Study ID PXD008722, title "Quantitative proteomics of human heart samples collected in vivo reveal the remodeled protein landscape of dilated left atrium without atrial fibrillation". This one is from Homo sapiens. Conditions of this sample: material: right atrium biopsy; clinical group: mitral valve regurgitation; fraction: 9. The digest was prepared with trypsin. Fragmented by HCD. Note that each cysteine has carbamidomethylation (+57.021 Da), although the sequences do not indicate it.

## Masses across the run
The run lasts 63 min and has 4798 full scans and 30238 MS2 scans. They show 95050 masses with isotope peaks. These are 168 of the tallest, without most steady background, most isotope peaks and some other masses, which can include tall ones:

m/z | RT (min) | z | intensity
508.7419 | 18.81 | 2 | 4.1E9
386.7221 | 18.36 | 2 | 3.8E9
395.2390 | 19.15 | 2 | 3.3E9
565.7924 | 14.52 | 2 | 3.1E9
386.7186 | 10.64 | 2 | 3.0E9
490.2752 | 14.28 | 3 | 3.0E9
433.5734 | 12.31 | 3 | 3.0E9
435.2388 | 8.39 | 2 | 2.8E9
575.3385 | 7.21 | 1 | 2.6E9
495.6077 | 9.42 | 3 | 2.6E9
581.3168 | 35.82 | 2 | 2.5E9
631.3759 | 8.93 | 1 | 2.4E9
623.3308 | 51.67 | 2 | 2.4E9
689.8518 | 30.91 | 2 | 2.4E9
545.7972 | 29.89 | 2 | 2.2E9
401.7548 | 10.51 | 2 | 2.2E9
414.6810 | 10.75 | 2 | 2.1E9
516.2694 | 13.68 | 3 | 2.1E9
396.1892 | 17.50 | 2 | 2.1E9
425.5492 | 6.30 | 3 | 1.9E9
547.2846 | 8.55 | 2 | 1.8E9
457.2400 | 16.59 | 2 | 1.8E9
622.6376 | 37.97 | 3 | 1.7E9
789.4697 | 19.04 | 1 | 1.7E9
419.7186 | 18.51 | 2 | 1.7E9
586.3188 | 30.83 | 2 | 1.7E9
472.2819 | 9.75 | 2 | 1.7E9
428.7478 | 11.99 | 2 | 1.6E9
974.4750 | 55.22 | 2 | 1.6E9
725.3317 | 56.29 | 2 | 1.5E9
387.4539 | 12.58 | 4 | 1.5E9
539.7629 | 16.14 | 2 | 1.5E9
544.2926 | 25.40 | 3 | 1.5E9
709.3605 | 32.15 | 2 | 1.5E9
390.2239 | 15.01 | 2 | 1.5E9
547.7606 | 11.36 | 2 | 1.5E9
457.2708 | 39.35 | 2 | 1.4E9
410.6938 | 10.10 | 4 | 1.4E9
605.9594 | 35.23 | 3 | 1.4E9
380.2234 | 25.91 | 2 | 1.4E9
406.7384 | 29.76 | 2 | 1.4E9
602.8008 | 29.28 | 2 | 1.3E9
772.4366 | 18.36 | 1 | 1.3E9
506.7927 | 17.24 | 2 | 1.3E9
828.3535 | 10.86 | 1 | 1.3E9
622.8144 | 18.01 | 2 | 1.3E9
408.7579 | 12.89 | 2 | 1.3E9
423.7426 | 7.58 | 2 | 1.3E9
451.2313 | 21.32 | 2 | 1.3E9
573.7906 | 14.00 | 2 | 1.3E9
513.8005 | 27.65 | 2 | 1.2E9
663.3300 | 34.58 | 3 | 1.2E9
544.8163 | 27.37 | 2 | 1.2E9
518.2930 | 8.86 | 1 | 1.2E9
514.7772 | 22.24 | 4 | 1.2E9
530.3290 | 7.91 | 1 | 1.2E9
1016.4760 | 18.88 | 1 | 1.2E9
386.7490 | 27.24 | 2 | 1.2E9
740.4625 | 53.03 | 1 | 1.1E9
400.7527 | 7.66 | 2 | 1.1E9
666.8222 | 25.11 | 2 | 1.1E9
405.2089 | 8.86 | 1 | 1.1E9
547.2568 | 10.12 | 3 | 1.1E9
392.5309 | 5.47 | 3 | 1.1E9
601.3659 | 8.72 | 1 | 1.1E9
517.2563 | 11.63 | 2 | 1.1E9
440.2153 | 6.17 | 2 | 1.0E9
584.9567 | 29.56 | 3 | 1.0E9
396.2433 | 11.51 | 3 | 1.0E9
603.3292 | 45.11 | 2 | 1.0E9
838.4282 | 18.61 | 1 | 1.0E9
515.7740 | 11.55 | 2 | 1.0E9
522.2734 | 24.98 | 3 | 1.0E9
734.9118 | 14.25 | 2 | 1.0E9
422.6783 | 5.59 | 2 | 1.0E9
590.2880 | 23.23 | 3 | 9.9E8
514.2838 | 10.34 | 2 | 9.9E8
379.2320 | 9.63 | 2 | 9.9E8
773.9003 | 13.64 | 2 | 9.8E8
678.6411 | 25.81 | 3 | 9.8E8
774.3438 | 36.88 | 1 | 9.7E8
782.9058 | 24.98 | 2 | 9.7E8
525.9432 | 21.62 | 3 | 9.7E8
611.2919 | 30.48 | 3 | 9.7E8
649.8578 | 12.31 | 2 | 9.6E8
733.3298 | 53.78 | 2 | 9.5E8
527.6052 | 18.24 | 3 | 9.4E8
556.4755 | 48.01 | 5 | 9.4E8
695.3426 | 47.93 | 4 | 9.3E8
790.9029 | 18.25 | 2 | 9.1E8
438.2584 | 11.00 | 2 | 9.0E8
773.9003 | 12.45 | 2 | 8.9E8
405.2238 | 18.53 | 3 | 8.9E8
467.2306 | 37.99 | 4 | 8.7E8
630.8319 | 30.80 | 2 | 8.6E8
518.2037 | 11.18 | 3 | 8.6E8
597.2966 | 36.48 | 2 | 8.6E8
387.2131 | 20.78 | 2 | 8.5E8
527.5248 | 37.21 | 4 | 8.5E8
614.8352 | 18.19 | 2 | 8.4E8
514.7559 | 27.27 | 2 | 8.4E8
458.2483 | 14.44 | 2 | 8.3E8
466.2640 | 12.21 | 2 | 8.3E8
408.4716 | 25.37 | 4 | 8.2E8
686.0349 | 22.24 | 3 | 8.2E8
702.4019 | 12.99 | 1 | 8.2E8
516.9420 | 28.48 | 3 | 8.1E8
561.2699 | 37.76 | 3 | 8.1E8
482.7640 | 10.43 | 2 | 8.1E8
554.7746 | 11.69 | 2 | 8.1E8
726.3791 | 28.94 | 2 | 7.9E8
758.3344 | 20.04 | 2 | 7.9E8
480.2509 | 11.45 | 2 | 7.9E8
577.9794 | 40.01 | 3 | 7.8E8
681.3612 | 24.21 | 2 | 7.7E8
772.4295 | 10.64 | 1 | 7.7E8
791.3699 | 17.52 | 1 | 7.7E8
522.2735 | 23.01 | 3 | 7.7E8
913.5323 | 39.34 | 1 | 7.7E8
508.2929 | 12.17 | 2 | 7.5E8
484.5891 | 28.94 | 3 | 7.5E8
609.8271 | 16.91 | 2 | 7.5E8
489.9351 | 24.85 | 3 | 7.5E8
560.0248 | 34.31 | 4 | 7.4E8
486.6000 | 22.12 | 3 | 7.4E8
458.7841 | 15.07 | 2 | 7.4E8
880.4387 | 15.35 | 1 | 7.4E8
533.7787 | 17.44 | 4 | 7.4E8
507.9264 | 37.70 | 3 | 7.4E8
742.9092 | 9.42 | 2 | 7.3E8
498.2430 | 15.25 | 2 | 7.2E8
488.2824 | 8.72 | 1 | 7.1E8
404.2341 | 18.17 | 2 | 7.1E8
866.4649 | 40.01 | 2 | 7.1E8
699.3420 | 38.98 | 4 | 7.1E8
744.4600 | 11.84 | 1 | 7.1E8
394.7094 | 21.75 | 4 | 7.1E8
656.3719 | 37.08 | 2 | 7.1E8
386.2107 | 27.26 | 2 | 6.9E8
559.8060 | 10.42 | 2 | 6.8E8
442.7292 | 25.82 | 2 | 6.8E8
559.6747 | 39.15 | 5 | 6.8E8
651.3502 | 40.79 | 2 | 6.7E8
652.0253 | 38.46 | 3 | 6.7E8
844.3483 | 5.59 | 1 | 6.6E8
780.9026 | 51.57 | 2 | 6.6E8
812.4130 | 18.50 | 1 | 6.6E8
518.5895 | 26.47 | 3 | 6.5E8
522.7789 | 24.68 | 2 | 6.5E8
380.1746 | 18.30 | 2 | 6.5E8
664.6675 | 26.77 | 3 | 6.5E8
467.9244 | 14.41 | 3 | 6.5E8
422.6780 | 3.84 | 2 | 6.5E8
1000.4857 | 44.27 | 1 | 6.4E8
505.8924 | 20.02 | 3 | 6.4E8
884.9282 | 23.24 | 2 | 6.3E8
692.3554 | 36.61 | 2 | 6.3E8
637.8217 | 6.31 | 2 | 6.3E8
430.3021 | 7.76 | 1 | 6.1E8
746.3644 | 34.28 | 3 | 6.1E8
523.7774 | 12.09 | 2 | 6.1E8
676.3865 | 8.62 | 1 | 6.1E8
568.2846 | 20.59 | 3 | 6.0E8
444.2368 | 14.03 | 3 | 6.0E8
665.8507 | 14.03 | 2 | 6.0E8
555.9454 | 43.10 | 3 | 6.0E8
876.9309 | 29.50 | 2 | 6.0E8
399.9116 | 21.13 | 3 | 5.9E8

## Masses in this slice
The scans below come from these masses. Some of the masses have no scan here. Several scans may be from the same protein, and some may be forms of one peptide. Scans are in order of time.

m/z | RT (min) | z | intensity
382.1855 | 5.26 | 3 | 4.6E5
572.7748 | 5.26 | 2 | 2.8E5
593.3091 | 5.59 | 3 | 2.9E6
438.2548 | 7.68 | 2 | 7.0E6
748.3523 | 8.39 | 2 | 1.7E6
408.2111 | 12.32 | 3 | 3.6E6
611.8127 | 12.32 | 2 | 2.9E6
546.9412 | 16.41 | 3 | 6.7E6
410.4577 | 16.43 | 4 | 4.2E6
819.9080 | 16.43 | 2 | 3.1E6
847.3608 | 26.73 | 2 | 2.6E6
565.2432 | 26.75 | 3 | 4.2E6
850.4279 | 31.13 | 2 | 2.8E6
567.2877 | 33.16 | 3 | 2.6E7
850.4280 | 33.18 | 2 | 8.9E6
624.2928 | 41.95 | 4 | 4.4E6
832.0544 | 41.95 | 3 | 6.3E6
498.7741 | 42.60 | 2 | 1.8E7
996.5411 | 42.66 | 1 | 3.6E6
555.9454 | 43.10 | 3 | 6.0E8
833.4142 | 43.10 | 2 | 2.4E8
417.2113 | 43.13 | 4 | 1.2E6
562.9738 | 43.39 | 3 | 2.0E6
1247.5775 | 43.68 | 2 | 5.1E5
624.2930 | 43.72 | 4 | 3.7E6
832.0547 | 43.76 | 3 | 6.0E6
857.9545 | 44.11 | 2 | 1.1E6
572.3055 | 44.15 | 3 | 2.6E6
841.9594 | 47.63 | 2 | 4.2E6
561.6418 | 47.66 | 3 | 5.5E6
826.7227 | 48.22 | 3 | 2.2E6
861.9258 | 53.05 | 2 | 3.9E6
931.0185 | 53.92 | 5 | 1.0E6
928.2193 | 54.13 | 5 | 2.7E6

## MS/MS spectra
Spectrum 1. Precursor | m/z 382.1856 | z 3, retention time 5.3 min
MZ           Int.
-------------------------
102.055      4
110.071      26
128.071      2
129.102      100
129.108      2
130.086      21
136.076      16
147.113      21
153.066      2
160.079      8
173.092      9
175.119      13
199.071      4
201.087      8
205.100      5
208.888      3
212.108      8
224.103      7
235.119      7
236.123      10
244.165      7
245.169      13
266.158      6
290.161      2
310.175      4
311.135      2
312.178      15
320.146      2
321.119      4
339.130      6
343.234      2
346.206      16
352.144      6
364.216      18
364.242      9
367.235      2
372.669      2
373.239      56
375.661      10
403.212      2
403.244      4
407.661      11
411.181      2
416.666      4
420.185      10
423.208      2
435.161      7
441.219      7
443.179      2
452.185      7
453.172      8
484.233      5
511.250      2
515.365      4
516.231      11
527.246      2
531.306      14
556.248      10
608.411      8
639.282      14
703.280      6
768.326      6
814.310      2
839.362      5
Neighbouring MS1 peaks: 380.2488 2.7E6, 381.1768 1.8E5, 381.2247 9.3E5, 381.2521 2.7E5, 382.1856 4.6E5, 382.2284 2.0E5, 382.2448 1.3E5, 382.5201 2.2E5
Leading candidate: LKAEM[+15.9949]DEHR (firm)
Matched peaks:
175.119 → y1
312.178 → y2
441.219 → y3
556.248 → y4
703.280 → y5
352.144 → y5^2+
416.666 → y6^2+
452.185 → y7^2+
516.231 → y8^2+
423.208 → y3-18
212.108 → y3-18^2+
639.282 → y5-64
320.146 → y5-64^2+
768.326 → y6-64
814.310 → y6-18
407.661 → y6-18^2+
839.362 → y7-64
420.185 → y7-64^2+
443.179 → y7-18^2+
484.233 → y8-64^2+
102.055 → imm E
110.071 → imm H

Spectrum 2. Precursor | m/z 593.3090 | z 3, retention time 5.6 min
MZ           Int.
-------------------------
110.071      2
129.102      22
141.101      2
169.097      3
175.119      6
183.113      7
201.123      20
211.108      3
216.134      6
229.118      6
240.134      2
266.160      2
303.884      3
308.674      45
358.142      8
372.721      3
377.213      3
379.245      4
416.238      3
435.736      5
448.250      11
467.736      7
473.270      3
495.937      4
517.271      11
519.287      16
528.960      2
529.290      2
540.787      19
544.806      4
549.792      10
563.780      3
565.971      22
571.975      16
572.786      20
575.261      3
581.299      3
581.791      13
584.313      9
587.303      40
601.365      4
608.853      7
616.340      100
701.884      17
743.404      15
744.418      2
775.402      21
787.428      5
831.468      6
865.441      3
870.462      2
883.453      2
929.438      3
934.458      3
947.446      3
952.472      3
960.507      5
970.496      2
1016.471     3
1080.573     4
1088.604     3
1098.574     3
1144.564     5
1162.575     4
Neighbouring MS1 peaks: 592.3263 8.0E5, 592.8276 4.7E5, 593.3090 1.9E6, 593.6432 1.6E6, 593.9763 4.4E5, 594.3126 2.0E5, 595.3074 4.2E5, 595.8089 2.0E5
Leading candidate: EVM[+15.9949]GEKKESKPAATTR (firm)
Matched peaks:
175.119 → y1
377.213 → y3
448.250 → y4
519.287 → y5
616.340 → y6
308.674 → y6^2+
372.721 → y7^2+
831.468 → y8
416.238 → y8^2+
960.507 → y9
1088.604 → y10
544.806 → y10^2+
608.853 → y11^2+
701.884 → y13^2+
775.402 → y14^2+
517.271 → y14^3+
229.118 → b2
947.446 → b8
1162.575 → b10
581.791 → b10^2+
743.404 → y14-64^2+
211.108 → b2-18
358.142 → b3-18
883.453 → b8-64
929.438 → b8-18
1016.471 → b9-18
1098.574 → b10-64
1144.564 → b10-18
572.786 → b10-18^2+
201.123 → a2
571.975 → prec-64^3+
587.303 → prec-18^3+
141.101 → int. PA-28
169.097 → int. PA
216.134 → int. SK
240.134 → int. PAA
473.270 → int. KKES

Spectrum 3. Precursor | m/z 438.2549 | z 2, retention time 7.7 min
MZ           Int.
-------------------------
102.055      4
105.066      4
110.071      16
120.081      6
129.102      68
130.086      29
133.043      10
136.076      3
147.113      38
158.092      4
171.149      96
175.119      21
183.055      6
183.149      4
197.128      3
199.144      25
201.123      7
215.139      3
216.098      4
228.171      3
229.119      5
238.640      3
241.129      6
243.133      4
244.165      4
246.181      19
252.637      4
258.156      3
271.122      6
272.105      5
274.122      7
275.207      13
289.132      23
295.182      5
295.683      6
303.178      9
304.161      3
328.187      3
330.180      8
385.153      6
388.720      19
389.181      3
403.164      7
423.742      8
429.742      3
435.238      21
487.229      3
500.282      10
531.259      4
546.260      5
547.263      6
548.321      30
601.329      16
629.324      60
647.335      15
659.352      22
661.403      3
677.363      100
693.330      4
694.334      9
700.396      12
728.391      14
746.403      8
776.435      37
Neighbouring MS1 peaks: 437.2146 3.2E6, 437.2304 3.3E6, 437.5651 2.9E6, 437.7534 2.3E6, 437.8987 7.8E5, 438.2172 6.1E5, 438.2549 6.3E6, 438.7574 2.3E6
Leading candidate: VVELCKK (firm)
Matched peaks:
147.113 → y1
275.207 → y2
435.238 → y3
548.321 → y4
677.363 → y5
776.435 → y6
388.720 → y6^2+
199.144 → b2
328.187 → b3
129.102 → y1-18
130.086 → y1-17
659.352 → y5-18
330.180 → y5-18^2+
171.149 → a2
429.742 → prec-17^2+
201.123 → int. VE-28
215.139 → int. EL-28
229.119 → int. VE
243.133 → int. EL
274.122 → int. LC
289.132 → int. CK
385.153 → int. ELC-18
403.164 → int. ELC
531.259 → int. ELCK
102.055 → imm E
133.043 → imm C(cam)

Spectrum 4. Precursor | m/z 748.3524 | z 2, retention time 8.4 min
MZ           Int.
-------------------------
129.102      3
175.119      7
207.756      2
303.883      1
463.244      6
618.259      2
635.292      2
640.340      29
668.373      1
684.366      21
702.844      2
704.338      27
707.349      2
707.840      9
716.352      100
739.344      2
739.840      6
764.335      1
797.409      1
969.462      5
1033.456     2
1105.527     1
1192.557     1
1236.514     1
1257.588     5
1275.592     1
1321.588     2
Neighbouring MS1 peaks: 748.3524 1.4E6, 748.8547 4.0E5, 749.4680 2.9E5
Leading candidate: RM[+15.9949]SVIEEGDCKR (good)
Matched peaks:
175.119 → y1
463.244 → y3
635.292 → y5
764.335 → y6
1105.527 → y9
1192.557 → y10
1033.456 → b9
1321.588 → b11
618.259 → y5-17
1275.592 → y11-64
668.373 → b6-64
797.409 → b7-64
969.462 → b9-64
1257.588 → b11-64
716.352 → prec-64^2+
739.344 → prec-18^2+
739.840 → prec-17^2+

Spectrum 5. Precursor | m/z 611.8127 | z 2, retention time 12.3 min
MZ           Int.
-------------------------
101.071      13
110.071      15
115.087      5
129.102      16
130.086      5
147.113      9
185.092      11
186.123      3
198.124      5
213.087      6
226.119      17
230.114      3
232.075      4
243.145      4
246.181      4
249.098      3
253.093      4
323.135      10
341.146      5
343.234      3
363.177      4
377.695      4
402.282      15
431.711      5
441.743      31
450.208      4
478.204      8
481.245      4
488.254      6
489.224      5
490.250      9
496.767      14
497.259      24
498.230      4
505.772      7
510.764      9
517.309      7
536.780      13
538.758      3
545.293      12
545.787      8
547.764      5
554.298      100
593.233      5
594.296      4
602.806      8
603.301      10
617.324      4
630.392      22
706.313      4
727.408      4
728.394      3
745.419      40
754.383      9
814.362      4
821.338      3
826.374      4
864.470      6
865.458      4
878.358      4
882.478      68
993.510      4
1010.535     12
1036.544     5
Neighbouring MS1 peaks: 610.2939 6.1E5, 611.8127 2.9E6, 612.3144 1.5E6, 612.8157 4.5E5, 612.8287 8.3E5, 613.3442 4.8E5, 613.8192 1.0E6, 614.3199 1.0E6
Leading candidate: DPQHDLDRVK (firm)
Matched peaks:
147.113 → y1
246.181 → y2
402.282 → y3
517.309 → y4
630.392 → y5
745.419 → y6
882.478 → y7
441.743 → y7^2+
1010.535 → y8
505.772 → y8^2+
554.298 → y9^2+
213.087 → b2
341.146 → b3
478.204 → b4
593.233 → b5
706.313 → b6
821.338 → b7
489.224 → b8^2+
538.758 → b9^2+
129.102 → y1-18
130.086 → y1-17
727.408 → y6-18
728.394 → y6-17
864.470 → y7-18
865.458 → y7-17
993.510 → y8-17
496.767 → y8-18^2+
497.259 → y8-17^2+
545.293 → y9-18^2+
545.787 → y9-17^2+
323.135 → b3-18
185.092 → a2
450.208 → a4
602.806 → prec-18^2+
603.301 → prec-17^2+
198.124 → int. PQ-28
226.119 → int. PQ
253.093 → int. HD
363.177 → int. PQH
101.071 → imm Q
110.071 → imm H

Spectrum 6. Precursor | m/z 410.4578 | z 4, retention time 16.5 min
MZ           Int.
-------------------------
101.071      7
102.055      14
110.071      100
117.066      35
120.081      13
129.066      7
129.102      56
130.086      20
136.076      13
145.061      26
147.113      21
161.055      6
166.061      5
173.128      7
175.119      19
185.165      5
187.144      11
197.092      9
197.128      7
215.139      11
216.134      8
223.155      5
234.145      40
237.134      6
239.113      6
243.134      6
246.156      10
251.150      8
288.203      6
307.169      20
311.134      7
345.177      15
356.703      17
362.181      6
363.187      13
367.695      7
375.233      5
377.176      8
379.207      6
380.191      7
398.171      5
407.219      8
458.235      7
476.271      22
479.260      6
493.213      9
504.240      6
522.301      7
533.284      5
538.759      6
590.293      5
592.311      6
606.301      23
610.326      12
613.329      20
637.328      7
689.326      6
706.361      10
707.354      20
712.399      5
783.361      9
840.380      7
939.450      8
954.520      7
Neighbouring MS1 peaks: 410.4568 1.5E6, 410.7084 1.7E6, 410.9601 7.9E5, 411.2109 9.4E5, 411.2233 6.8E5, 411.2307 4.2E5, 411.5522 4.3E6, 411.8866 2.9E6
Leading candidate: SGSSTHQLEVHIESK (firm)
Matched peaks:
147.113 → y1
234.145 → y2
363.187 → y3
476.271 → y4
613.329 → y5
307.169 → y5^2+
712.399 → y6
356.703 → y6^2+
954.520 → y8
610.326 → y10^2+
407.219 → y10^3+
145.061 → b2
129.102 → y1-18
130.086 → y1-17
216.134 → y2-18
345.177 → y3-18
533.284 → y9-17^2+
117.066 → a2
215.139 → int. LE-28
223.155 → int. HI-28
237.134 → int. VH
239.113 → int. TH
243.134 → int. LE
251.150 → int. HI
362.181 → int. HIE-18
379.207 → int. HQL
380.191 → int. HIE
479.260 → int. LEVH
101.071 → imm Q
102.055 → imm E
110.071 → imm H

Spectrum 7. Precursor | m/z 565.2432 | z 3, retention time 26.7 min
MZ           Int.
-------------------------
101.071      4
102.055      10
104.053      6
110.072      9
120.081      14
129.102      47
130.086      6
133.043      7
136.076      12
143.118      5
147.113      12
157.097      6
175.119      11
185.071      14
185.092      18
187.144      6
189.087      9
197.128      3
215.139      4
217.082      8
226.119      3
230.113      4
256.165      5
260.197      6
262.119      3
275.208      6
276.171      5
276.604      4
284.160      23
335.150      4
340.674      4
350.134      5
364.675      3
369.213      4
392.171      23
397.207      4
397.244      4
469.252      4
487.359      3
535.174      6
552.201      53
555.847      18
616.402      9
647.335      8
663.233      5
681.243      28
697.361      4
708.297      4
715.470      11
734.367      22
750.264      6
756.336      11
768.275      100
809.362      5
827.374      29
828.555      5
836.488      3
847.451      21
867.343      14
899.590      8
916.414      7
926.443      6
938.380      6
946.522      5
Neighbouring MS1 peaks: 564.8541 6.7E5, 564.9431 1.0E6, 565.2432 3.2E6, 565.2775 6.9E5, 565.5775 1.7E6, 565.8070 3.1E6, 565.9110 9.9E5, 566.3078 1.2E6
Leading candidate: FKYEGMAVSECGCR (firm)
Matched peaks:
175.119 → y1
335.150 → y2
392.171 → y3
552.201 → y4
276.604 → y4^2+
681.243 → y5
768.275 → y6
867.343 → y7
938.380 → y8
276.171 → b2
756.336 → b6
827.374 → b7
926.443 → b8
535.174 → y4-17
663.233 → y5-18
750.264 → y6-18
809.362 → b7-18
189.087 → int. SE-28
217.082 → int. SE
350.134 → int. YEG
102.055 → imm E
104.053 → imm M
120.081 → imm F
133.043 → imm C(cam)
136.076 → imm Y

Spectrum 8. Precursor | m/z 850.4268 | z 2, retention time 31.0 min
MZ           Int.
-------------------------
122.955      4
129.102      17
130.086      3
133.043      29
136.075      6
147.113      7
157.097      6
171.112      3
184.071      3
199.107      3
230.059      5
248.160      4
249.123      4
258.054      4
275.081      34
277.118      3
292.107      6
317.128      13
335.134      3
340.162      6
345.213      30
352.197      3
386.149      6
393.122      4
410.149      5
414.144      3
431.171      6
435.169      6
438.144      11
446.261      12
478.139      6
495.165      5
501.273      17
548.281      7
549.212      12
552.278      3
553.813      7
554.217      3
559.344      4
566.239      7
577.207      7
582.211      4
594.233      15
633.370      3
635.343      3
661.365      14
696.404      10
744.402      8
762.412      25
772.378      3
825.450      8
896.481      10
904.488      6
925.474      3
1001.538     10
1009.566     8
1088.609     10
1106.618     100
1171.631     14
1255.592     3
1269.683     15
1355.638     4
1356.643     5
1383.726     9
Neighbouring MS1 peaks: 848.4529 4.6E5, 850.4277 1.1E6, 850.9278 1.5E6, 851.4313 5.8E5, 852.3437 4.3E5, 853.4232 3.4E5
Leading candidate: GVCNYPLAEHLTPTK (firm)
Matched peaks:
147.113 → y1
248.160 → y2
345.213 → y3
446.261 → y4
559.344 → y5
696.404 → y6
825.450 → y7
896.481 → y8
1009.566 → y9
1106.618 → y10
553.813 → y10^2+
1269.683 → y11
635.343 → y11^2+
1383.726 → y12
772.378 → y13^2+
157.097 → b2
317.128 → b3
431.171 → b4
594.233 → b5
1355.638 → b12
130.086 → y1-17
1088.609 → y10-18
414.144 → b4-17
577.207 → b5-17
129.102 → a2
566.239 → a5
171.112 → int. TP-28
199.107 → int. TP
275.081 → int. CN
352.197 → int. HLT
438.144 → int. CNY
548.281 → int. PLAEH
661.365 → int. PLAEHL
133.043 → imm C(cam)
136.075 → imm Y
1356.643 → b12 isotope

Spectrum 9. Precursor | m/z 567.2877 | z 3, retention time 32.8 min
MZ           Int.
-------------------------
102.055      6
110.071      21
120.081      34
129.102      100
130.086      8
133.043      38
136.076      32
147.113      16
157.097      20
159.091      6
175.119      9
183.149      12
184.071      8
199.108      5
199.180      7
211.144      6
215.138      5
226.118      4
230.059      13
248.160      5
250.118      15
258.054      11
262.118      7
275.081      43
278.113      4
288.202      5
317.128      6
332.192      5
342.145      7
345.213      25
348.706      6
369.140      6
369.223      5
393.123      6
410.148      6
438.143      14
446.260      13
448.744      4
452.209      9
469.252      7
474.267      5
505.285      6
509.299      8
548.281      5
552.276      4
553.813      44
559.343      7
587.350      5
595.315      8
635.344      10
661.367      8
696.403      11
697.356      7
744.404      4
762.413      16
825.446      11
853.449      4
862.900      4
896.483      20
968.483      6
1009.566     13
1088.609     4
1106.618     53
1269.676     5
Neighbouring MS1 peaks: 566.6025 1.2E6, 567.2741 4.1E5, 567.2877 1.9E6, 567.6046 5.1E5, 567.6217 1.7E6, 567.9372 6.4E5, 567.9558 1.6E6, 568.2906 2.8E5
The same neutral mass as scan 8, at another charge, but 2 min later. Shared peaks include scan 8's y6, y7, y8, y9, y10, y10^2+, y11 and y11^2+.
Leading candidate: GVCNYPLAEHLTPTK (firm)
Matched peaks:
147.113 → y1
248.160 → y2
345.213 → y3
446.260 → y4
559.343 → y5
696.403 → y6
348.706 → y6^2+
825.446 → y7
896.483 → y8
448.744 → y8^2+
1009.566 → y9
505.285 → y9^2+
1106.618 → y10
553.813 → y10^2+
1269.676 → y11
635.344 → y11^2+
548.281 → y14^3+
157.097 → b2
317.128 → b3
130.086 → y1-17
1088.609 → y10-18
129.102 → a2
183.149 → int. PL-28
199.108 → int. TP
211.144 → int. PL
215.138 → int. LT
250.118 → int. NY-28
275.081 → int. CN
278.113 → int. NY
438.143 → int. CNY
661.367 → int. PLAEHL
102.055 → imm E
110.071 → imm H
133.043 → imm C(cam)
136.076 → imm Y

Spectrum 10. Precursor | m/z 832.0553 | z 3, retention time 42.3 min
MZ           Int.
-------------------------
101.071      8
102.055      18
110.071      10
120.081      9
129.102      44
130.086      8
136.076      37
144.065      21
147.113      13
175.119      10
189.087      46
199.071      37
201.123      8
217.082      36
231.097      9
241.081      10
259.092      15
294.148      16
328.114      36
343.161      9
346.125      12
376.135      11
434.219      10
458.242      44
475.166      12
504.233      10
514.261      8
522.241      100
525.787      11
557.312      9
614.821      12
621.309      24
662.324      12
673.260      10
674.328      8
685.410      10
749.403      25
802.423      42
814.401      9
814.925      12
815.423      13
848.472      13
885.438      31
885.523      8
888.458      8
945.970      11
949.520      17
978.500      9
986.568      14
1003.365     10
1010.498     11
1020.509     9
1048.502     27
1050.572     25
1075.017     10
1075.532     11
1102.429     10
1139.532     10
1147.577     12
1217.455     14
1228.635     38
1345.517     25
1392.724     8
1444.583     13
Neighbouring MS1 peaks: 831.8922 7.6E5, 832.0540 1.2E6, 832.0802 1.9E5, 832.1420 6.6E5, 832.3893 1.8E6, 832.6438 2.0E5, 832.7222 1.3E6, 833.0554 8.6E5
Leading candidate: DTEEEDFHVDQVTTVKVPMM[+15.9949]K (good)
Matched peaks:
147.113 → y1
294.148 → y2
522.241 → y4
621.309 → y5
749.403 → y6
848.472 → y7
949.520 → y8
1050.572 → y9
525.787 → y9^2+
1392.724 → y12
814.925 → y14^2+
888.458 → y15^2+
945.970 → y16^2+
1010.498 → y17^2+
1075.017 → y18^2+
1139.532 → y19^2+
217.082 → b2
346.125 → b3
475.166 → b4
1003.365 → b8
1102.429 → b9
1217.455 → b10
1345.517 → b11
673.260 → b11^2+
1444.583 → b12
129.102 → y1-18
130.086 → y1-17
458.242 → y4-64
504.233 → y4-18
557.312 → y5-64
685.410 → y6-64
885.523 → y8-64
986.568 → y9-64
978.500 → y17-64^2+
199.071 → b2-18
328.114 → b3-18
189.087 → a2
201.123 → int. VT
231.097 → int. TE
241.081 → int. EE-18
259.092 → int. EE
343.161 → int. VDQ
376.135 → int. PMM[+15.9949]
101.071 → imm Q
102.055 → imm E
110.071 → imm H
120.081 → imm F
815.423 → y14^2+ isotope

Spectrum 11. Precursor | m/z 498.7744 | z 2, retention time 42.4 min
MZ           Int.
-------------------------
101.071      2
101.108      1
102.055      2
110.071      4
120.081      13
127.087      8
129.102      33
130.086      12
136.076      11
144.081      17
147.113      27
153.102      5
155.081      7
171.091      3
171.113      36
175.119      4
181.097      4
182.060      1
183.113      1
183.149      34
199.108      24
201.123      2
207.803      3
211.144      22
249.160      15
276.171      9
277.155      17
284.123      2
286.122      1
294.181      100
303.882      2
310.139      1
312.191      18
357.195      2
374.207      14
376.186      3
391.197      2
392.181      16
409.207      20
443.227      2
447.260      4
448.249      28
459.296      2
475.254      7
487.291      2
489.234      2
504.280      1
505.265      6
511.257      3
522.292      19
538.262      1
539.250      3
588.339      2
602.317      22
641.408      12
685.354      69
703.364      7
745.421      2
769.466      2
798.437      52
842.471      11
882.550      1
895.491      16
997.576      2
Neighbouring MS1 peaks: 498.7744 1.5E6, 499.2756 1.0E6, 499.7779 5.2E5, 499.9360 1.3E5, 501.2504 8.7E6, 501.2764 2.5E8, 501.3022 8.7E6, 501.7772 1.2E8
Leading candidate: TPLYIDFK (firm)
Matched peaks:
147.113 → y1
294.181 → y2
409.207 → y3
522.292 → y4
685.354 → y5
798.437 → y6
895.491 → y7
448.249 → y7^2+
199.108 → b2
312.191 → b3
475.254 → b4
588.339 → b5
703.364 → b6
129.102 → y1-18
130.086 → y1-17
276.171 → y2-18
277.155 → y2-17
391.197 → y3-18
392.181 → y3-17
504.280 → y4-18
505.265 → y4-17
181.097 → b2-18
171.113 → a2
447.260 → a4
183.149 → int. PL-28
211.144 → int. PL
374.207 → int. PLY
376.186 → int. IDF
487.291 → int. PLYI
539.250 → int. YIDF
602.317 → int. PLYID
101.108 → imm K
120.081 → imm F
136.076 → imm Y

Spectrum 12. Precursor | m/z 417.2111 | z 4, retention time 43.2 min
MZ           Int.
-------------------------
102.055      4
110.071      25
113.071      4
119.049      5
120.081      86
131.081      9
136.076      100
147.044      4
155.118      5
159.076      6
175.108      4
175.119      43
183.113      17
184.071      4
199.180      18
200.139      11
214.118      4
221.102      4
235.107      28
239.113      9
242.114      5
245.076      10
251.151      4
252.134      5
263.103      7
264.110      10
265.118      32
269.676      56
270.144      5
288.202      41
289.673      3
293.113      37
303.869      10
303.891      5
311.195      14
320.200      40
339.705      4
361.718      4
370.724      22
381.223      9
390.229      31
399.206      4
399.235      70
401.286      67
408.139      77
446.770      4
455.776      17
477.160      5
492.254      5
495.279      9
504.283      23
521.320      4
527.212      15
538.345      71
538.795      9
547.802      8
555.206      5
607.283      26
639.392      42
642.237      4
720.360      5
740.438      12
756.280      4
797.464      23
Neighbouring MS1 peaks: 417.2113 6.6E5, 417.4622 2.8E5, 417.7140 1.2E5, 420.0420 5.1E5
Leading candidate: YEDFSNLGTTHLLR (firm)
Matched peaks:
175.119 → y1
288.202 → y2
401.286 → y3
538.345 → y4
269.676 → y4^2+
639.392 → y5
320.200 → y5^2+
740.438 → y6
370.724 → y6^2+
797.464 → y7
399.235 → y7^2+
455.776 → y8^2+
293.113 → b2
408.139 → b3
555.206 → b4
642.237 → b5
756.280 → b6
521.320 → y4-17
311.195 → y5-18^2+
361.718 → y6-18^2+
390.229 → y7-18^2+
446.770 → y8-18^2+
504.283 → y9-17^2+
547.802 → y10-17^2+
265.118 → a2
527.212 → a4
131.081 → int. GT-28
159.076 → int. GT
221.102 → int. TH-18
235.107 → int. FS
239.113 → int. TH
245.076 → int. ED
251.151 → int. HL
263.103 → int. DF
102.055 → imm E
110.071 → imm H
120.081 → imm F
136.076 → imm Y

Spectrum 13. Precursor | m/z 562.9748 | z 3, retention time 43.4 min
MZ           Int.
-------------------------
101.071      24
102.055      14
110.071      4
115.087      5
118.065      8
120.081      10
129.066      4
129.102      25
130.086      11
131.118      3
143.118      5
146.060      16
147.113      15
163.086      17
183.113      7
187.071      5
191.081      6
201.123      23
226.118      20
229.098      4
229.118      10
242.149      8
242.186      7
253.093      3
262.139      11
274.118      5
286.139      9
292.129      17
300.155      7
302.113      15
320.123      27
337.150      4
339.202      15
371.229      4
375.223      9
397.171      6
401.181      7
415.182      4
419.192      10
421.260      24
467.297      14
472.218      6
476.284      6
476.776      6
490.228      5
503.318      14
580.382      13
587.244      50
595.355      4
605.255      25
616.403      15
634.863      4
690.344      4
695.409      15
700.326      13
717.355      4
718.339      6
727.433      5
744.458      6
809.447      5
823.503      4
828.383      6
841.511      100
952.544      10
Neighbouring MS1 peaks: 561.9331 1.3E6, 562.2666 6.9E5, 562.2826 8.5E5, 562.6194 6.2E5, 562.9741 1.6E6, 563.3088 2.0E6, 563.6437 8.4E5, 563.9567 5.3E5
Leading candidate: W[+3.9949]EVADLQPQLKIDK (tentative) or EW[+3.9949]VADLQPQLKIDK (speculative)
These differ by one swap of neighbours.
Matched peaks, taking the likeliest candidate:
147.113 → y1
262.139 → y2
375.223 → y3
503.318 → y4
616.403 → y5
744.458 → y6
841.511 → y7
421.260 → y7^2+
634.863 → y11^2+
320.123 → b2
419.192 → b3
490.228 → b4
605.255 → b5
718.339 → b6
129.102 → y1-18
130.086 → y1-17
727.433 → y6-17
823.503 → y7-18
952.544 → y8-17
476.284 → y8-18^2+
476.776 → y8-17^2+
302.113 → b2-18
401.181 → b3-18
472.218 → b4-18
587.244 → b5-18
700.326 → b6-18
828.383 → b7-18
163.086 → a1
292.129 → a2
690.344 → a6
187.071 → int. AD
201.123 → int. EV-28
226.118 → int. QP
229.118 → int. EV
242.149 → int. LQ
242.186 → int. LK
286.139 → int. VAD
300.155 → int. EVA
339.202 → int. LQP
415.182 → int. EVAD
467.297 → int. PQLK
580.382 → int. PQLKI
695.409 → int. PQLKID
101.071 → imm Q
102.055 → imm E

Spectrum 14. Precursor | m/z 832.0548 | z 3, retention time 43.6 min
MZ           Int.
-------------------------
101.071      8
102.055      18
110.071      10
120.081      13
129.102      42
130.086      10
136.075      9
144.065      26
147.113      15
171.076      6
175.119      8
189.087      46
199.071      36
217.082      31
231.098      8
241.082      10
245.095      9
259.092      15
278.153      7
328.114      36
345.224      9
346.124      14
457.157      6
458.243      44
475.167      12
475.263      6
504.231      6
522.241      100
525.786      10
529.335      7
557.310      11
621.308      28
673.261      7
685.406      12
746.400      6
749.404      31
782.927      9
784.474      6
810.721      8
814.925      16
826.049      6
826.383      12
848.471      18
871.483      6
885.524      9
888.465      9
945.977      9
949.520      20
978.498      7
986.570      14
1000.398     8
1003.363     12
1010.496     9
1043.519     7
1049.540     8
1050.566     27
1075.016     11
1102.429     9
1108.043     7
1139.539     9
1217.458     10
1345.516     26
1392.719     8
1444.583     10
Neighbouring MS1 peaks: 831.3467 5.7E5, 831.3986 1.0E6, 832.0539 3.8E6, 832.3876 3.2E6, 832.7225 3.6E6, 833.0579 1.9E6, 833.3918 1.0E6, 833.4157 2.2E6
The same precursor as scan 10. A modification may sit on another residue here, which would move the fragments between the two sites. Shared peaks include that scan's y9^2+, y12, y14^2+, y15^2+, y16^2+, y17^2+, y18^2+ and y19^2+.
Leading candidate: DTEEEDFHVDQVTTVKVPM[+15.9949]MK (good) or DTEEEDFHVDQVTTVKVPMM[+15.9949]K (speculative)
Same sequence; the site is what is uncertain.
Matched peaks, taking the likeliest candidate:
147.113 → y1
278.153 → y2
522.241 → y4
621.308 → y5
749.404 → y6
848.471 → y7
949.520 → y8
475.263 → y8^2+
1050.566 → y9
525.786 → y9^2+
1392.719 → y12
746.400 → y13^2+
814.925 → y14^2+
888.465 → y15^2+
945.977 → y16^2+
1010.496 → y17^2+
1075.016 → y18^2+
1139.539 → y19^2+
217.082 → b2
346.124 → b3
475.167 → b4
1003.363 → b8
1102.429 → b9
1217.458 → b10
1345.516 → b11
673.261 → b11^2+
1444.583 → b12
129.102 → y1-18
130.086 → y1-17
458.243 → y4-64
504.231 → y4-18
557.310 → y5-64
685.406 → y6-64
784.474 → y7-64
885.524 → y8-64
986.570 → y9-64
782.927 → y14-64^2+
978.498 → y17-64^2+
199.071 → b2-18
328.114 → b3-18
457.157 → b4-18
189.087 → a2
810.721 → prec-64^3+
826.049 → prec-18^3+
826.383 → prec-17^3+
231.098 → int. TE
241.082 → int. EE-18
245.095 → int. PM[+15.9949]
259.092 → int. EE
101.071 → imm Q
102.055 → imm E
110.071 → imm H
120.081 → imm F

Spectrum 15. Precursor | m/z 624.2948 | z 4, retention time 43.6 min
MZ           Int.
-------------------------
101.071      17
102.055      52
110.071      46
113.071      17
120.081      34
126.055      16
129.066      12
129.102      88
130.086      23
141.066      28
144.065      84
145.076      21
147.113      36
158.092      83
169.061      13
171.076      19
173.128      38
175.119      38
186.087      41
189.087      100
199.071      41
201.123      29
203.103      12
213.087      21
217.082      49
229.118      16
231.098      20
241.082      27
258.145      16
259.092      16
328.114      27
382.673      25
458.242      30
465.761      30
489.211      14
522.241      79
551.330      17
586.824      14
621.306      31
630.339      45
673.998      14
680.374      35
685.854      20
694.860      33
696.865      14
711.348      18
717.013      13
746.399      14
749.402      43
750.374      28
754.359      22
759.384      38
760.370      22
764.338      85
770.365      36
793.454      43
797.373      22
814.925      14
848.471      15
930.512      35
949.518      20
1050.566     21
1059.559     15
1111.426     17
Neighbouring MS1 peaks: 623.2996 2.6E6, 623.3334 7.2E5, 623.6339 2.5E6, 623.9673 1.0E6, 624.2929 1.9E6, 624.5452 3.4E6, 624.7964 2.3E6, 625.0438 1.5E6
Same neutral mass as scan 10, at another charge. Shared peaks include that scan's y1, y4, y5, y6, y7, y8, y9 and y14^2+.
Leading candidate: DTEEEDFHVDQVTTVKVPMM[+15.9949]K (tentative) or DTEEEDFHVDQVTTVKVPM[+15.9949]MK (tentative)
Same sequence; the site is what is uncertain.
Matched peaks, taking the likeliest candidate:
147.113 → y1
522.241 → y4
621.306 → y5
749.402 → y6
848.471 → y7
949.518 → y8
1050.566 → y9
696.865 → y12^2+
746.399 → y13^2+
814.925 → y14^2+
673.998 → y17^3+
717.013 → y18^3+
217.082 → b2
129.102 → y1-18
130.086 → y1-17
458.242 → y4-64
630.339 → y11-18^2+
199.071 → b2-18
328.114 → b3-18
189.087 → a2
101.071 → imm Q
102.055 → imm E
110.071 → imm H
120.081 → imm F

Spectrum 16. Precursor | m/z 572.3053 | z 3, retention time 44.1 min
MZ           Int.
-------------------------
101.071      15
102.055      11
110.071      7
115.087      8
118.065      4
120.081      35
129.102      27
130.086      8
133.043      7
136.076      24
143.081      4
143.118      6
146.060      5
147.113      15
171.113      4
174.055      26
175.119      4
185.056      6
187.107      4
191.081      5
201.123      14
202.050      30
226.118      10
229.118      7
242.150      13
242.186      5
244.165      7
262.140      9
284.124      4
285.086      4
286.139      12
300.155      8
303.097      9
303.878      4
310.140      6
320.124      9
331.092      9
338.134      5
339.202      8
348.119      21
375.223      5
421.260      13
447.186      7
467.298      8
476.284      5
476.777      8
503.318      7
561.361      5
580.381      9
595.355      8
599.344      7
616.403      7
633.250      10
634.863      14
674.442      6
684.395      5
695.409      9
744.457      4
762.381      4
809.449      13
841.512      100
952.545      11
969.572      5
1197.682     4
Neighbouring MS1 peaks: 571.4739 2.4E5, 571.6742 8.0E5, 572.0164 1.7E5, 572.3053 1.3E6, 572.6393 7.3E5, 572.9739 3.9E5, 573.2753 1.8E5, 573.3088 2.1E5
Leading candidate: W[+31.9898]EVADLQPQLKIDK (good)
Matched peaks:
147.113 → y1
262.140 → y2
375.223 → y3
503.318 → y4
616.403 → y5
744.457 → y6
841.512 → y7
421.260 → y7^2+
969.572 → y8
1197.682 → y10
599.344 → y10^2+
634.863 → y11^2+
684.395 → y12^2+
348.119 → b2
447.186 → b3
633.250 → b5
129.102 → y1-18
130.086 → y1-17
952.545 → y8-17
476.284 → y8-18^2+
476.777 → y8-17^2+
191.081 → a1
320.124 → a2
143.118 → int. VA-28
171.113 → int. VA
201.123 → int. EV-28
226.118 → int. QP
229.118 → int. EV
242.150 → int. LQ
242.186 → int. LK
286.139 → int. VAD
300.155 → int. EVA
339.202 → int. LQP
467.298 → int. PQLK
580.381 → int. PQLKI
695.409 → int. PQLKID
101.071 → imm Q
102.055 → imm E

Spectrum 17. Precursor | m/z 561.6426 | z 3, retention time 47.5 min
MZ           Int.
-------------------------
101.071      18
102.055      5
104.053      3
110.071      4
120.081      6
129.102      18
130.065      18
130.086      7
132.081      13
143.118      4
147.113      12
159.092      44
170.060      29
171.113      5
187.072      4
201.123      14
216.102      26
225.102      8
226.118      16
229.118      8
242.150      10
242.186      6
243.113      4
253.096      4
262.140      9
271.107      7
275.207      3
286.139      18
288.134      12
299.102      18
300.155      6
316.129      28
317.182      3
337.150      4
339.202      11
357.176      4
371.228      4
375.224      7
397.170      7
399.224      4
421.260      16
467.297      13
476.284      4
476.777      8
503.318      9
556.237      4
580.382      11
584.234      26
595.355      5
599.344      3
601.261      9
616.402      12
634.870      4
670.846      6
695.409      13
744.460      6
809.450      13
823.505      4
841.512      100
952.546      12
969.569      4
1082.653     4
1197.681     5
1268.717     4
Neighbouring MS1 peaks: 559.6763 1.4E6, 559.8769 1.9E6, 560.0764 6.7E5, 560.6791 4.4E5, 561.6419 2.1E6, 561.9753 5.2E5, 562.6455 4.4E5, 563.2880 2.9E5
Compared with scan 16, this peptide measures about 31.99 Da lighter. The peaks in common include scan 16's y4, y5, y6, y7, y7^2+, y8, y10 and y10^2+. Shifted by that mass: that scan's b2 to 316.129, b5 to 601.261.
Leading candidate: WEVADLQPQLKIDK (firm)
Matched peaks:
147.113 → y1
262.140 → y2
375.224 → y3
503.318 → y4
616.402 → y5
744.460 → y6
841.512 → y7
421.260 → y7^2+
969.569 → y8
1082.653 → y9
1197.681 → y10
599.344 → y10^2+
1268.717 → y11
316.129 → b2
601.261 → b5
129.102 → y1-18
130.086 → y1-17
823.505 → y7-18
952.546 → y8-17
476.284 → y8-18^2+
476.777 → y8-17^2+
288.134 → a2
143.118 → int. VA-28
171.113 → int. VA
187.072 → int. AD
201.123 → int. EV-28
226.118 → int. QP
229.118 → int. EV
242.150 → int. LQ
242.186 → int. LK
286.139 → int. VAD
300.155 → int. EVA
339.202 → int. LQP
357.176 → int. DLQ
399.224 → int. VADL
467.297 → int. PQLK
580.382 → int. PQLKI
695.409 → int. PQLKID
101.071 → imm Q
102.055 → imm E
159.092 → imm W

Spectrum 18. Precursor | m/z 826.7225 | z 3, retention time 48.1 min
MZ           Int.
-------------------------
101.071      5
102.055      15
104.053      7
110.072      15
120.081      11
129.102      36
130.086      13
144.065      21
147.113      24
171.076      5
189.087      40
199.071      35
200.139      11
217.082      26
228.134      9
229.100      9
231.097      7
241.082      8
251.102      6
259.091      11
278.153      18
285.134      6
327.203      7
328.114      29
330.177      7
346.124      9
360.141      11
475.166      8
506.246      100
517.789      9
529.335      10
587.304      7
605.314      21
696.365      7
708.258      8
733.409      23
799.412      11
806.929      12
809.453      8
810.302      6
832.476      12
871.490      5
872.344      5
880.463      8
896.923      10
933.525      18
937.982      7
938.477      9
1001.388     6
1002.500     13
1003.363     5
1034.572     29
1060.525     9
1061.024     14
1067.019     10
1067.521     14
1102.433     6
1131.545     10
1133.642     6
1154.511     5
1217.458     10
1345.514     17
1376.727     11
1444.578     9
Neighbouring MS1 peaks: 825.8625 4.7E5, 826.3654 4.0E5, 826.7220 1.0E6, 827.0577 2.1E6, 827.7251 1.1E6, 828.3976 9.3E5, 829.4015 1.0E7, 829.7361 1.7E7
Relative to scan 14, the neutral mass is about 16.00 Da lighter. The peaks in common include that scan's b4, b8, b9, b10, b11, b12, y1 and y2. Shifted by that mass: that scan's y4 to 506.246, y5 to 605.314, y6 to 733.409, y7 to 832.476, y8 to 933.525.
Leading candidate: DTEEEDFHVDQVTTVKVPMMK (firm)
Matched peaks:
147.113 → y1
278.153 → y2
506.246 → y4
605.314 → y5
733.409 → y6
832.476 → y7
933.525 → y8
1034.572 → y9
517.789 → y9^2+
1133.642 → y10
1376.727 → y12
806.929 → y14^2+
880.463 → y15^2+
937.982 → y16^2+
1002.500 → y17^2+
1067.019 → y18^2+
1131.545 → y19^2+
217.082 → b2
346.124 → b3
475.166 → b4
1003.363 → b8
1102.433 → b9
1217.458 → b10
1345.514 → b11
1444.578 → b12
129.102 → y1-18
130.086 → y1-17
199.071 → b2-18
328.114 → b3-18
189.087 → a2
200.139 → int. QV-28
228.134 → int. QV
229.100 → int. PM
231.097 → int. TE
241.082 → int. EE-18
259.091 → int. EE
285.134 → int. FH
360.141 → int. TEE
101.071 → imm Q
102.055 → imm E
104.053 → imm M
110.072 → imm H
120.081 → imm F
938.477 → y16^2+ isotope
1067.521 → y18^2+ isotope

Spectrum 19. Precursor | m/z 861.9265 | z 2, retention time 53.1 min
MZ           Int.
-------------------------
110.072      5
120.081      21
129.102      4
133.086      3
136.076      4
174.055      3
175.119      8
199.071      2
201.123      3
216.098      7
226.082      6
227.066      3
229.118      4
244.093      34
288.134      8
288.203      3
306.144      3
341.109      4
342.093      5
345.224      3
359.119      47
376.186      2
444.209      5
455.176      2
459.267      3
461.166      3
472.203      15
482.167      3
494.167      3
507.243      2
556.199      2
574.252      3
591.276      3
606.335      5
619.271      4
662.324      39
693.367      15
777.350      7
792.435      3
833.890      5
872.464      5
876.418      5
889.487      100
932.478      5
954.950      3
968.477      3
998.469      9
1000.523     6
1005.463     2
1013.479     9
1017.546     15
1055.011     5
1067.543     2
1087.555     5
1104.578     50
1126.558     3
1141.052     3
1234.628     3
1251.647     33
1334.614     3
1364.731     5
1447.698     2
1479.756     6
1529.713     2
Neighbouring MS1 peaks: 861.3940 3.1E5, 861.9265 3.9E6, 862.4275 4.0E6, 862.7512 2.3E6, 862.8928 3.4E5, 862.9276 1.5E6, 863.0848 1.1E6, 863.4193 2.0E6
Leading candidate: NEDLFSQPVSFNGLR (firm)
Matched peaks:
175.119 → y1
288.203 → y2
345.224 → y3
459.267 → y4
606.335 → y5
693.367 → y6
792.435 → y7
889.487 → y8
1017.546 → y9
1104.578 → y10
1251.647 → y11
1364.731 → y12
1479.756 → y13
244.093 → b2
359.119 → b3
472.203 → b4
619.271 → b5
872.464 → y8-17
1000.523 → y9-17
1087.555 → y10-17
1234.628 → y11-17
226.082 → b2-18
227.066 → b2-17
341.109 → b3-18
342.093 → b3-17
455.176 → b4-17
216.098 → a2
444.209 → a4
591.276 → a5
201.123 → int. DL-28
229.118 → int. DL
376.186 → int. DLF
120.081 → imm F

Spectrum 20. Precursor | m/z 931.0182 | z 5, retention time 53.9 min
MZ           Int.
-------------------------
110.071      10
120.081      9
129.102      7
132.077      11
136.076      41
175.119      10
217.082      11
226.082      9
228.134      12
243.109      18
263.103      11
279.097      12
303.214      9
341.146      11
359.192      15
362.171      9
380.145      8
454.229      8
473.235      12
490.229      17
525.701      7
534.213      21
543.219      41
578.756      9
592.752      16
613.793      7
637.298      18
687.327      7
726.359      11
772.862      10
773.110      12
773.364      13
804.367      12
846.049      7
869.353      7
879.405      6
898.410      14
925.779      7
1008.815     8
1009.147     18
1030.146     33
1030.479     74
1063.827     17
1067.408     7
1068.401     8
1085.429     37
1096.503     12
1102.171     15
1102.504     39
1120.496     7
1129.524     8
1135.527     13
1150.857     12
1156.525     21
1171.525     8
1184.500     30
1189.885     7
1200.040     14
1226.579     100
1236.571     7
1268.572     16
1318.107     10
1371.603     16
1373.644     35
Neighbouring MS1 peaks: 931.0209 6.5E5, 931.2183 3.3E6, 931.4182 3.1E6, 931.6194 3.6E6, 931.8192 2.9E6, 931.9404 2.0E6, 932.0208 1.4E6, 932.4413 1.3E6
Leading candidate: NQNVHM[+15.9949]ESEVYDTPENIVHGSGSQLFDHVAECLGDFM[+15.9949]EKR (good)
Matched peaks:
175.119 → y1
303.214 → y2
726.359 → y5
898.410 → y7
1171.525 → y9
1371.603 → y11
804.367 → y13^2+
1200.040 → y21^2+
1268.572 → y22^2+
846.049 → y22^3+
1318.107 → y23^2+
1030.146 → y27^3+
1063.827 → y28^3+
1102.171 → y29^3+
1156.525 → y30^3+
243.109 → b2
869.353 → b7
1085.429 → b9
543.219 → b9^2+
1184.500 → b10
592.752 → b10^2+
1236.571 → y10-64
226.082 → b2-17
1068.401 → b9-17
534.213 → b9-18^2+
1120.496 → b10-64
217.082 → int. ES
228.134 → int. NI
263.103 → int. FD
279.097 → int. YD
341.146 → int. PEN
380.145 → int. YDT
454.229 → int. PENI
110.071 → imm H
120.081 → imm F
136.076 → imm Y
1030.479 → y27^3+ isotope
1102.504 → y29^3+ isotope

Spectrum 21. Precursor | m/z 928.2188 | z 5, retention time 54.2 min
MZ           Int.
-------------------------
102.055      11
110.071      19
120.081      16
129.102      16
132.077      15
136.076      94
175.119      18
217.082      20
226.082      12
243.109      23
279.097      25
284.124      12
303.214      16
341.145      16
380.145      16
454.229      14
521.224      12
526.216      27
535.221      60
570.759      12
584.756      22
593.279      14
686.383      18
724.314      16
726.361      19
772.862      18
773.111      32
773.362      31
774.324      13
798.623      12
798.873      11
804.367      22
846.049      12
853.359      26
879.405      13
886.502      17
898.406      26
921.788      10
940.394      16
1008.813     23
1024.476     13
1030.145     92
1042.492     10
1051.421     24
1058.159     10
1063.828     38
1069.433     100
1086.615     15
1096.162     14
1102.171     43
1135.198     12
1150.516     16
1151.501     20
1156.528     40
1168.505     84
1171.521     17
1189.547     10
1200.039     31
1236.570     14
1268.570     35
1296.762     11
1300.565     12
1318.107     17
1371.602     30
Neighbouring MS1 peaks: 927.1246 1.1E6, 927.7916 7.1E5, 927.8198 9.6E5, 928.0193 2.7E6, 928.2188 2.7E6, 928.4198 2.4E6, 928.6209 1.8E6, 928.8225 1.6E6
Leading candidate: NQNVHMESEVYDTPENIVHGSGSQLFDHVAECLGDFM[+15.9949]EKR via the M+2 peak (good)
Matched peaks:
175.119 → y1
303.214 → y2
726.361 → y5
898.406 → y7
1171.521 → y9
1300.565 → y10
1371.602 → y11
804.367 → y13^2+
1200.039 → y21^2+
1268.570 → y22^2+
846.049 → y22^3+
1318.107 → y23^2+
1030.145 → y27^3+
1063.828 → y28^3+
1102.171 → y29^3+
1156.528 → y30^3+
1189.547 → y31^3+
243.109 → b2
593.279 → b5
724.314 → b6
853.359 → b7
940.394 → b8
1069.433 → b9
535.221 → b9^2+
1168.505 → b10
584.756 → b10^2+
774.324 → b13^2+
1236.570 → y10-64
226.082 → b2-17
1051.421 → b9-18
526.216 → b9-18^2+
217.082 → int. ES
279.097 → int. YD
341.145 → int. PEN
380.145 → int. YDT
454.229 → int. PENI
102.055 → imm E
110.071 → imm H
120.081 → imm F
136.076 → imm Y

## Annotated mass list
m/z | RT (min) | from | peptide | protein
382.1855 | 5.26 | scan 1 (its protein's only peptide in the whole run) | LKAEM[+15.9949]DEHR | TAOK1 (or a close relative) (rests on one peptide)
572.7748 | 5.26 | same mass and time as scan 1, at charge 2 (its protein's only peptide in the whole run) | LKAEM[+15.9949]DEHR | TAOK1 (or a close relative) (rests on one peptide)
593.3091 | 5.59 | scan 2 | EVM[+15.9949]GEKKESKPAATTR | AFG3L2
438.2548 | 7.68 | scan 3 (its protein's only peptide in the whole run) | VVELCKK | ADA (rests on one peptide)
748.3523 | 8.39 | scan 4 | RM[+15.9949]SVIEEGDCKR | PYGB
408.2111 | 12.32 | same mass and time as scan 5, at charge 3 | DPQHDLDRVK | UQCRFS1 (or a close relative)
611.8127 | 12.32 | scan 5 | DPQHDLDRVK | UQCRFS1 (or a close relative)
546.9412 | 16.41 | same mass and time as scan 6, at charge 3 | SGSSTHQLEVHIESK | BMP10
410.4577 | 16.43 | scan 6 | SGSSTHQLEVHIESK | BMP10
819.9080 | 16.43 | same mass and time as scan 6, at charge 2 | SGSSTHQLEVHIESK | BMP10
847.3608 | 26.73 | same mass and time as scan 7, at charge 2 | FKYEGMAVSECGCR | BMP10
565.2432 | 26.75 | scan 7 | FKYEGMAVSECGCR | BMP10
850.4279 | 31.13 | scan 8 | GVCNYPLAEHLTPTK | BMP10
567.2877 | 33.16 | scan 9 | GVCNYPLAEHLTPTK | BMP10
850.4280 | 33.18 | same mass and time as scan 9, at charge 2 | GVCNYPLAEHLTPTK | BMP10
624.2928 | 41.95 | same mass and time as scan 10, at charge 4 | DTEEEDFHVDQVTTVKVPMM[+15.9949]K | SERPINA1
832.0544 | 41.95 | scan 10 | DTEEEDFHVDQVTTVKVPMM[+15.9949]K | SERPINA1
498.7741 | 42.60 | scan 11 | TPLYIDFK | BMP10
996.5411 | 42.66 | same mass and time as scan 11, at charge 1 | TPLYIDFK | BMP10
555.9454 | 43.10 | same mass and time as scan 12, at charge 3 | YEDFSNLGTTHLLR | UQCRC2
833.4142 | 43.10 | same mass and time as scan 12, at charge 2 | YEDFSNLGTTHLLR | UQCRC2
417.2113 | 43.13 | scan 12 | YEDFSNLGTTHLLR | UQCRC2
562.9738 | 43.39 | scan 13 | W[+3.9949]EVADLQPQLKIDK (uncertain) | UQCRC2, if the peptide is right
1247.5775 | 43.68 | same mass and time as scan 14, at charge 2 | DTEEEDFHVDQVTTVKVPM[+15.9949]MK (site uncertain) | SERPINA1
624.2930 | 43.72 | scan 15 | DTEEEDFHVDQVTTVKVPMM[+15.9949]K (site uncertain) | SERPINA1
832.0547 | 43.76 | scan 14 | DTEEEDFHVDQVTTVKVPM[+15.9949]MK (site uncertain) | SERPINA1
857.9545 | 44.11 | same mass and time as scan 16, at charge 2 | W[+31.9898]EVADLQPQLKIDK | UQCRC2
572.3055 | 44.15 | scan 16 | W[+31.9898]EVADLQPQLKIDK | UQCRC2
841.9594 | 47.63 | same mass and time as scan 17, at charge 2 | WEVADLQPQLKIDK | UQCRC2
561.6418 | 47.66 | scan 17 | WEVADLQPQLKIDK | UQCRC2
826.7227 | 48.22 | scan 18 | DTEEEDFHVDQVTTVKVPMMK | SERPINA1
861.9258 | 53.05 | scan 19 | NEDLFSQPVSFNGLR | BMP10
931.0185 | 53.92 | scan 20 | NQNVHM[+15.9949]ESEVYDTPENIVHGSGSQLFDHVAECLGDFM[+15.9949]EKR | HK1
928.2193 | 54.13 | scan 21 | NQNVHMESEVYDTPENIVHGSGSQLFDHVAECLGDFM[+15.9949]EKR via the M+2 peak | HK1

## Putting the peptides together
- Scans 6, 7, 8, 9, 11 and 19: 5 peptides of Bone morphogenetic protein 10 (BMP10, O95393). These scans cover residues 110-124, 213-227, 326-333, 354-368 and 411-424 of its 424 residues.
- Scans 12, 16 and 17: 2 peptides of Cytochrome b-c1 complex subunit 2, mitochondrial (UQCRC2, P22695). These scans cover residues 71-84 and 149-162 of its 453 residues. Scan 13 may belong here too.